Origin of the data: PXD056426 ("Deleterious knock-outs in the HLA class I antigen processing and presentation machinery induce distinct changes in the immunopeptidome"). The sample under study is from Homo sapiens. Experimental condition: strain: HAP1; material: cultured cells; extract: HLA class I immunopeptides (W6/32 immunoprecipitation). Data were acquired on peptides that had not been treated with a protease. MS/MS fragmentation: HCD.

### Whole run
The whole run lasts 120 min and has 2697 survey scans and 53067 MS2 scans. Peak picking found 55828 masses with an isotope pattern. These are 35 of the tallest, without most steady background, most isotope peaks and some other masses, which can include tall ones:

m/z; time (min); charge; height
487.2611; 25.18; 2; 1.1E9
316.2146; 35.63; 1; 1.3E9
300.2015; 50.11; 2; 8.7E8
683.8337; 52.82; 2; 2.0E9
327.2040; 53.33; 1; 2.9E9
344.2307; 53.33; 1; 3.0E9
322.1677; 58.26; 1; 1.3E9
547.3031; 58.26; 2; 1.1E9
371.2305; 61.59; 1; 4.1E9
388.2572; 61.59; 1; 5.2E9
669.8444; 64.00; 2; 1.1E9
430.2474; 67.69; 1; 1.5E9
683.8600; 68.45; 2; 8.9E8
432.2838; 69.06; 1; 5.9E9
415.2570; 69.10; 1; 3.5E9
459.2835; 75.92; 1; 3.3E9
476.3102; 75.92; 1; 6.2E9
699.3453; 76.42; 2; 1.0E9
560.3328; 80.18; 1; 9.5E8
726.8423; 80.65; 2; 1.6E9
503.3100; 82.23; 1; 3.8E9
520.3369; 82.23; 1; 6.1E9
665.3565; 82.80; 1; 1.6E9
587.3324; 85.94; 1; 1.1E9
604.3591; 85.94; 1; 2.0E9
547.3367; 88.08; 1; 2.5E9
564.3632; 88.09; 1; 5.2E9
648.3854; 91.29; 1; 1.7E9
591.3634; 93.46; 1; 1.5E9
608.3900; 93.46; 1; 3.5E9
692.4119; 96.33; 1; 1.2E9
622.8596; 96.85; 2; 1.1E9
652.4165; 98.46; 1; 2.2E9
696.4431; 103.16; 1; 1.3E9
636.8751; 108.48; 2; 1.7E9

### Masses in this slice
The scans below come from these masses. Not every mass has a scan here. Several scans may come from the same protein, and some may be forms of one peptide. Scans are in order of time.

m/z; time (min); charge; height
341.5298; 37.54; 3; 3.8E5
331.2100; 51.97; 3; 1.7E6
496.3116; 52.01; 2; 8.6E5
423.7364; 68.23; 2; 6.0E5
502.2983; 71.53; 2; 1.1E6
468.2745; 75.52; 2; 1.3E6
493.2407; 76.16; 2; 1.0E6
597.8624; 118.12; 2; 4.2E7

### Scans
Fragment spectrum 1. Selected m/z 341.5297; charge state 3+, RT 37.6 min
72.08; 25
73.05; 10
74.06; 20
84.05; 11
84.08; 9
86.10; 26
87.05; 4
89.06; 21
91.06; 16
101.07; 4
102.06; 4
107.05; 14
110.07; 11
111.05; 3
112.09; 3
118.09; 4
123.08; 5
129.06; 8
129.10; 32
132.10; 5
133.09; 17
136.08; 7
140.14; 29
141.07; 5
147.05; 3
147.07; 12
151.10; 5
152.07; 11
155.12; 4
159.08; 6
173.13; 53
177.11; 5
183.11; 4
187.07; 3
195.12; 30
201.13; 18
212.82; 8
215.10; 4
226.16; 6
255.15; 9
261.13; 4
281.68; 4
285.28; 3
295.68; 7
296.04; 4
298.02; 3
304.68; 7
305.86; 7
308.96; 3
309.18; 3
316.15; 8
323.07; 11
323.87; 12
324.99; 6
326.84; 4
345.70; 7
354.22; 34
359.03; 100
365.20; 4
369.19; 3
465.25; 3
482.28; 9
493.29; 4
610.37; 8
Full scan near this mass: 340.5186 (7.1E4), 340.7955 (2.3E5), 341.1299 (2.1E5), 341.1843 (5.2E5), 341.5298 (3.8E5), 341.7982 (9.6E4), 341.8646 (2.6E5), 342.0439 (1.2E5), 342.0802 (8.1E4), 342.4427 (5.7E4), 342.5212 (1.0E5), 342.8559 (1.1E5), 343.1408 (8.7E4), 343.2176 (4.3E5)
Ions assigned: 118.09 (y1), 255.15 (y2), 369.19 (y3), 482.28 (y4), 610.37 (y5), 354.22 (y6++), 201.13 (b2), 316.15 (b3), 465.25 (y4-NH3), 345.70 (y6-NH3++), 183.11 (b2-H2O), 74.06 (a1), 173.13 (a2), 365.20 (LNH internal), 493.29 (KLNH internal), 72.08 (immonium V), 84.08 (immonium K-NH3), 86.10 (immonium L/I), 110.07 (immonium H)
Sequence: TVDPKLNHV (high, 99%)
Source protein: Serine/arginine-rich splicing factor 11 (SRSF11, Q05519)

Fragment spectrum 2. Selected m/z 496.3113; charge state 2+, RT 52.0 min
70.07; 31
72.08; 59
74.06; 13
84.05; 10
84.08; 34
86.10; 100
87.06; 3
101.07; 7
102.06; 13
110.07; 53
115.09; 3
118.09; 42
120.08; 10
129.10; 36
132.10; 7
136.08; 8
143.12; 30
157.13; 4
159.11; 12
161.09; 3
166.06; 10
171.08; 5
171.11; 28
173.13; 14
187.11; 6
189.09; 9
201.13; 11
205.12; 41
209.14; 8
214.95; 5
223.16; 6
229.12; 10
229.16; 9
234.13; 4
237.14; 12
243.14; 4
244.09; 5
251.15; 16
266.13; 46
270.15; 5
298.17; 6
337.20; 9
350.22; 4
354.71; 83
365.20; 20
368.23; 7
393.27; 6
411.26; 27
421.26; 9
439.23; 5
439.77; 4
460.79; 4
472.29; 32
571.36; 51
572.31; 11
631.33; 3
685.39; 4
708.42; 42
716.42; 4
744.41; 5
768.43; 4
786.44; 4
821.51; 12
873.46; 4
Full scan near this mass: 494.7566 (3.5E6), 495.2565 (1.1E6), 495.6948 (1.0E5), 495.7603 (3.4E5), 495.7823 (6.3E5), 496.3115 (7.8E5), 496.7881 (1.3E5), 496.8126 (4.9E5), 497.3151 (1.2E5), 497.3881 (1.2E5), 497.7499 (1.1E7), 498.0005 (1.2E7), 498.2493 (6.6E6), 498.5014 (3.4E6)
Ions assigned: 472.29 (y4), 571.36 (y5), 708.42 (y6), 354.71 (y6++), 821.51 (y7), 411.26 (y7++), 171.11 (b2), 421.26 (b4), 143.12 (a2), 393.27 (a4), 173.13 (IS-CO internal), 201.13 (IS internal), 209.14 (HV-CO internal), 223.16 (IH-CO internal), 237.14 (HV internal), 251.15 (IH internal), 350.22 (IHV internal), 70.07 (immonium P), 72.08 (immonium V), 86.10 (immonium L/I), 110.07 (immonium H)
Sequence: GIIHVISRP (high, 98%)
Source protein: Stabilin-2 (STAB2, Q8WWQ8)

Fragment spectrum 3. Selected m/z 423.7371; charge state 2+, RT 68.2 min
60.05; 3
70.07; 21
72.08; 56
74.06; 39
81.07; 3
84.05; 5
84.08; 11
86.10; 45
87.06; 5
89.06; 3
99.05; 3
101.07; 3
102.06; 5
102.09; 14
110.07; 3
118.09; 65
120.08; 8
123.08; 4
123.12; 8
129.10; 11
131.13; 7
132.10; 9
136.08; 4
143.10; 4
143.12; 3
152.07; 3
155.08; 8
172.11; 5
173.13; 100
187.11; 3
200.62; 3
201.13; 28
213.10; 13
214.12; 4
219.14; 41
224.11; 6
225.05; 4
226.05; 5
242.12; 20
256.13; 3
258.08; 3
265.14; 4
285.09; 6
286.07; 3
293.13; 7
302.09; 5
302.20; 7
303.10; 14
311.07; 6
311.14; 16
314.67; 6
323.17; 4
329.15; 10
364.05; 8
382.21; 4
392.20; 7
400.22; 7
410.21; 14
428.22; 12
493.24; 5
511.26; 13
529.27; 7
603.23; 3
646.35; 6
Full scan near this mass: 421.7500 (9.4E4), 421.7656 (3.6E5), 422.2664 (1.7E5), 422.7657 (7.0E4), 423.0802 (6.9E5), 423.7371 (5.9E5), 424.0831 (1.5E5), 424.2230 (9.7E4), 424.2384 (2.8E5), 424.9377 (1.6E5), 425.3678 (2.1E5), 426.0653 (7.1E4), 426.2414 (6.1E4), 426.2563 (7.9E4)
Ions assigned: 132.10 (y1), 219.14 (y2), 155.08 (b2), 242.12 (b3), 329.15 (b4), 428.22 (b5), 201.13 (y2-H2O), 224.11 (b3-H2O), 311.14 (b4-H2O), 410.21 (b5-H2O), 214.12 (a3), 400.22 (a5), 60.05 (immonium S), 70.07 (immonium P), 72.08 (immonium V), 74.06 (immonium T), 86.10 (immonium L/I)
Sequence: PGSSVVTSL (medium, 80%) or SLPGSSVTV (very low, 10%)

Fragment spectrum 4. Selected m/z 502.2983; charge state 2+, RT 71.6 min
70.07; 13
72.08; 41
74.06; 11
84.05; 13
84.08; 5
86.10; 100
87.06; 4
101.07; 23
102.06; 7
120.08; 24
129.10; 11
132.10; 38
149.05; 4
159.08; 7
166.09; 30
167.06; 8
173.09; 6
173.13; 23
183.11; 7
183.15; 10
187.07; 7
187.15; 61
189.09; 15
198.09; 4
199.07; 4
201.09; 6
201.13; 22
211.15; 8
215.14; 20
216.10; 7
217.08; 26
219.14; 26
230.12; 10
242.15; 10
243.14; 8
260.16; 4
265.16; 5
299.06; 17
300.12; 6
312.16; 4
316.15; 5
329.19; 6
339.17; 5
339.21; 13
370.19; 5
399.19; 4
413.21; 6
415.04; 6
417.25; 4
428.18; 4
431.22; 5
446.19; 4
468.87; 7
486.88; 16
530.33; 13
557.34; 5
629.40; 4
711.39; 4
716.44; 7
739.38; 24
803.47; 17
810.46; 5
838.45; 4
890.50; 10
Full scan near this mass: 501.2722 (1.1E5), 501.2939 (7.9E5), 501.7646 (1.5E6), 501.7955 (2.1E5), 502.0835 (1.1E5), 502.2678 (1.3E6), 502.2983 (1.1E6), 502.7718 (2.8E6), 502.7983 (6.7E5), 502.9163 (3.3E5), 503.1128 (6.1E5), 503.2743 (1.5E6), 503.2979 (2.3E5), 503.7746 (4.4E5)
Ions assigned: 132.10 (y1), 417.25 (y3), 530.33 (y4), 629.40 (y5), 716.44 (y6), 803.47 (y7), 890.50 (y8), 201.13 (b2), 243.14 (y2-H2O), 183.11 (b2-H2O), 173.13 (a2), 260.16 (a3), 72.08 (immonium V), 84.05 (immonium E-H2O), 86.10 (immonium L/I), 102.06 (immonium E)
Sequence: LSSSVIREL (high, 99%)
Source protein: Neuroguidin (NGDN, Q8NEJ9)

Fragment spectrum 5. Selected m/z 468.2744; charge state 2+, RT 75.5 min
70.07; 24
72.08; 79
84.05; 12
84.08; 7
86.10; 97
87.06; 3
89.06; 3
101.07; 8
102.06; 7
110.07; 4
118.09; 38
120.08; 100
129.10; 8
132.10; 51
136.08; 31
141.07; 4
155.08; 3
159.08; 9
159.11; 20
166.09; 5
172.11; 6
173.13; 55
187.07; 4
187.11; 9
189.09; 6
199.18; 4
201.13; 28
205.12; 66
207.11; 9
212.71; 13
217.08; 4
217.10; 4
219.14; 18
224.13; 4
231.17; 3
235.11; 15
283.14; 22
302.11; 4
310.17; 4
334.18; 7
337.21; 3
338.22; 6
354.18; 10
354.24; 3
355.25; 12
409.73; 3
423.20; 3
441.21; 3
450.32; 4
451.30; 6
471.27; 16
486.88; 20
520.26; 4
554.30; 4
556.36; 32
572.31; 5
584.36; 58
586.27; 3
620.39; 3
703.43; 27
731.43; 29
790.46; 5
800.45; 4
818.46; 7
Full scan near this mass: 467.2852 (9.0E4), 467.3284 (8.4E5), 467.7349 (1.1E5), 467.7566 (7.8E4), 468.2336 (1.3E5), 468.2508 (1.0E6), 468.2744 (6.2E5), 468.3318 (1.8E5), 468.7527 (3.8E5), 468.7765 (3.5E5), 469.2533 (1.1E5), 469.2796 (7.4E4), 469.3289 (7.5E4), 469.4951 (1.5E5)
Ions assigned: 118.09 (y1), 205.12 (y2), 471.27 (b5), 584.36 (b6), 731.43 (b7), 818.46 (b8), 409.73 (b8++), 187.11 (y2-H2O), 334.18 (y3-H2O), 800.45 (b8-H2O), 556.36 (a6), 703.43 (a7), 790.46 (a8), 141.07 (TG-H2O internal), 159.08 (TG internal), 173.13 (VT-CO internal), 201.13 (VT internal), 207.11 (FS-CO internal), 217.10 (FS-H2O internal), 235.11 (FS internal), 72.08 (immonium V), 86.10 (immonium L/I), 120.08 (immonium F)
Sequence: RVTGGIFSV (medium, 80%)
Source protein: Transmembrane protein 263 (TMEM263, Q8WUH6), if the peptide is right

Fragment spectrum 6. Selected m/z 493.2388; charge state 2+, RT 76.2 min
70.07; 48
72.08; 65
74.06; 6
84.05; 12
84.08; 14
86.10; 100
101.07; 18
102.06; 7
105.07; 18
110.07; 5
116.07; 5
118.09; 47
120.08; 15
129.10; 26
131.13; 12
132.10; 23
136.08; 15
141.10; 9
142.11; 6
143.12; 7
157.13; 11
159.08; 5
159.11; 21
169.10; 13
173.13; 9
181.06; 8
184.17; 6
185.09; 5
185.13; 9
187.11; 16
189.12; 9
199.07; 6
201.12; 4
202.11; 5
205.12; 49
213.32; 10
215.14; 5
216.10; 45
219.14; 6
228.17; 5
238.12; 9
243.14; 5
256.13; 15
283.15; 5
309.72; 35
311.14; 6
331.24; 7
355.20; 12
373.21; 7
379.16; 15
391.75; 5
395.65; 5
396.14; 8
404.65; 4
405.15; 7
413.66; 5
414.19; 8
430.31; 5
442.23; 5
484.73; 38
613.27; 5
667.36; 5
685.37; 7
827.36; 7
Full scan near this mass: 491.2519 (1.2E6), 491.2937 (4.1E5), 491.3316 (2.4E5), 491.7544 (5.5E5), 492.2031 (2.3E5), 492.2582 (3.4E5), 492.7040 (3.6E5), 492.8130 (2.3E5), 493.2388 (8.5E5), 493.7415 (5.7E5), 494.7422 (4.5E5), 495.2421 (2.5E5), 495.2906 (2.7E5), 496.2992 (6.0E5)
Ions assigned: 118.09 (y1), 205.12 (y2), 373.21 (y4), 216.10 (b2), 379.16 (b3), 613.27 (b5), 187.11 (y2-H2O), 355.20 (y4-H2O), 442.23 (y5-H2O), 199.07 (b2-NH3), 141.10 (PA-CO internal), 159.08 (AS internal), 169.10 (PA internal), 185.09 (SP internal), 238.12 (SPA-H2O internal), 256.13 (SPA internal), 283.15 (YF-CO internal), 311.14 (YF internal), 70.07 (immonium P), 72.08 (immonium V), 84.05 (immonium Q-NH3), 101.07 (immonium Q), 120.08 (immonium F), 136.08 (immonium Y)
Sequence: SQYFSPASV (high, 99%)
Source protein: BRI3-binding protein (BRI3BP, Q8WY22)

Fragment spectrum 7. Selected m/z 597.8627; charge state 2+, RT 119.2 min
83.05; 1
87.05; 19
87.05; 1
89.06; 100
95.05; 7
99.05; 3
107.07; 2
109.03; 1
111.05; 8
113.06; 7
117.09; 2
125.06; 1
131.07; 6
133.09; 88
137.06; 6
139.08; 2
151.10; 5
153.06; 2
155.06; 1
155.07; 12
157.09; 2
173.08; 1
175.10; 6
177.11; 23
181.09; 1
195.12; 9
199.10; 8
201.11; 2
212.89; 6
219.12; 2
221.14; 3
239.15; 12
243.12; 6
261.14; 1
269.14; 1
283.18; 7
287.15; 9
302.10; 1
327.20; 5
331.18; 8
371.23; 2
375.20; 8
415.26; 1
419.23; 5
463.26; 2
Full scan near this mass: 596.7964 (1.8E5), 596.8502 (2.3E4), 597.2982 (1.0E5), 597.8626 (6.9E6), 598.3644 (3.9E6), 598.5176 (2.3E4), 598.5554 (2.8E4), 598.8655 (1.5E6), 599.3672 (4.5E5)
Ions assigned: nothing assigned
Sequence: unassigned

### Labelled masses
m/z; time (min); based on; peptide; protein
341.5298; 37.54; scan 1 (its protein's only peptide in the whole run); TVDPKLNHV; SRSF11 (rests on one peptide)
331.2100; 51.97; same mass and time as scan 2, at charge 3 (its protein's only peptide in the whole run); GIIHVISRP; STAB2 (rests on one peptide)
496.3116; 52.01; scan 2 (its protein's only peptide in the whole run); GIIHVISRP; STAB2 (rests on one peptide)
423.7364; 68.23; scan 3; PGSSVVTSL (uncertain); -
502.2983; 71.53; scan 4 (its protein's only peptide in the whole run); LSSSVIREL; NGDN (rests on one peptide)
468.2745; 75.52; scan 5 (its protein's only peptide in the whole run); RVTGGIFSV (uncertain); TMEM263, if the peptide is right (rests on one peptide)
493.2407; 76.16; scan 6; SQYFSPASV; BRI3BP
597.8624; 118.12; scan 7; probably a PEG-type polymer or detergent, in a series 44.026 Da apart in neutral mass; -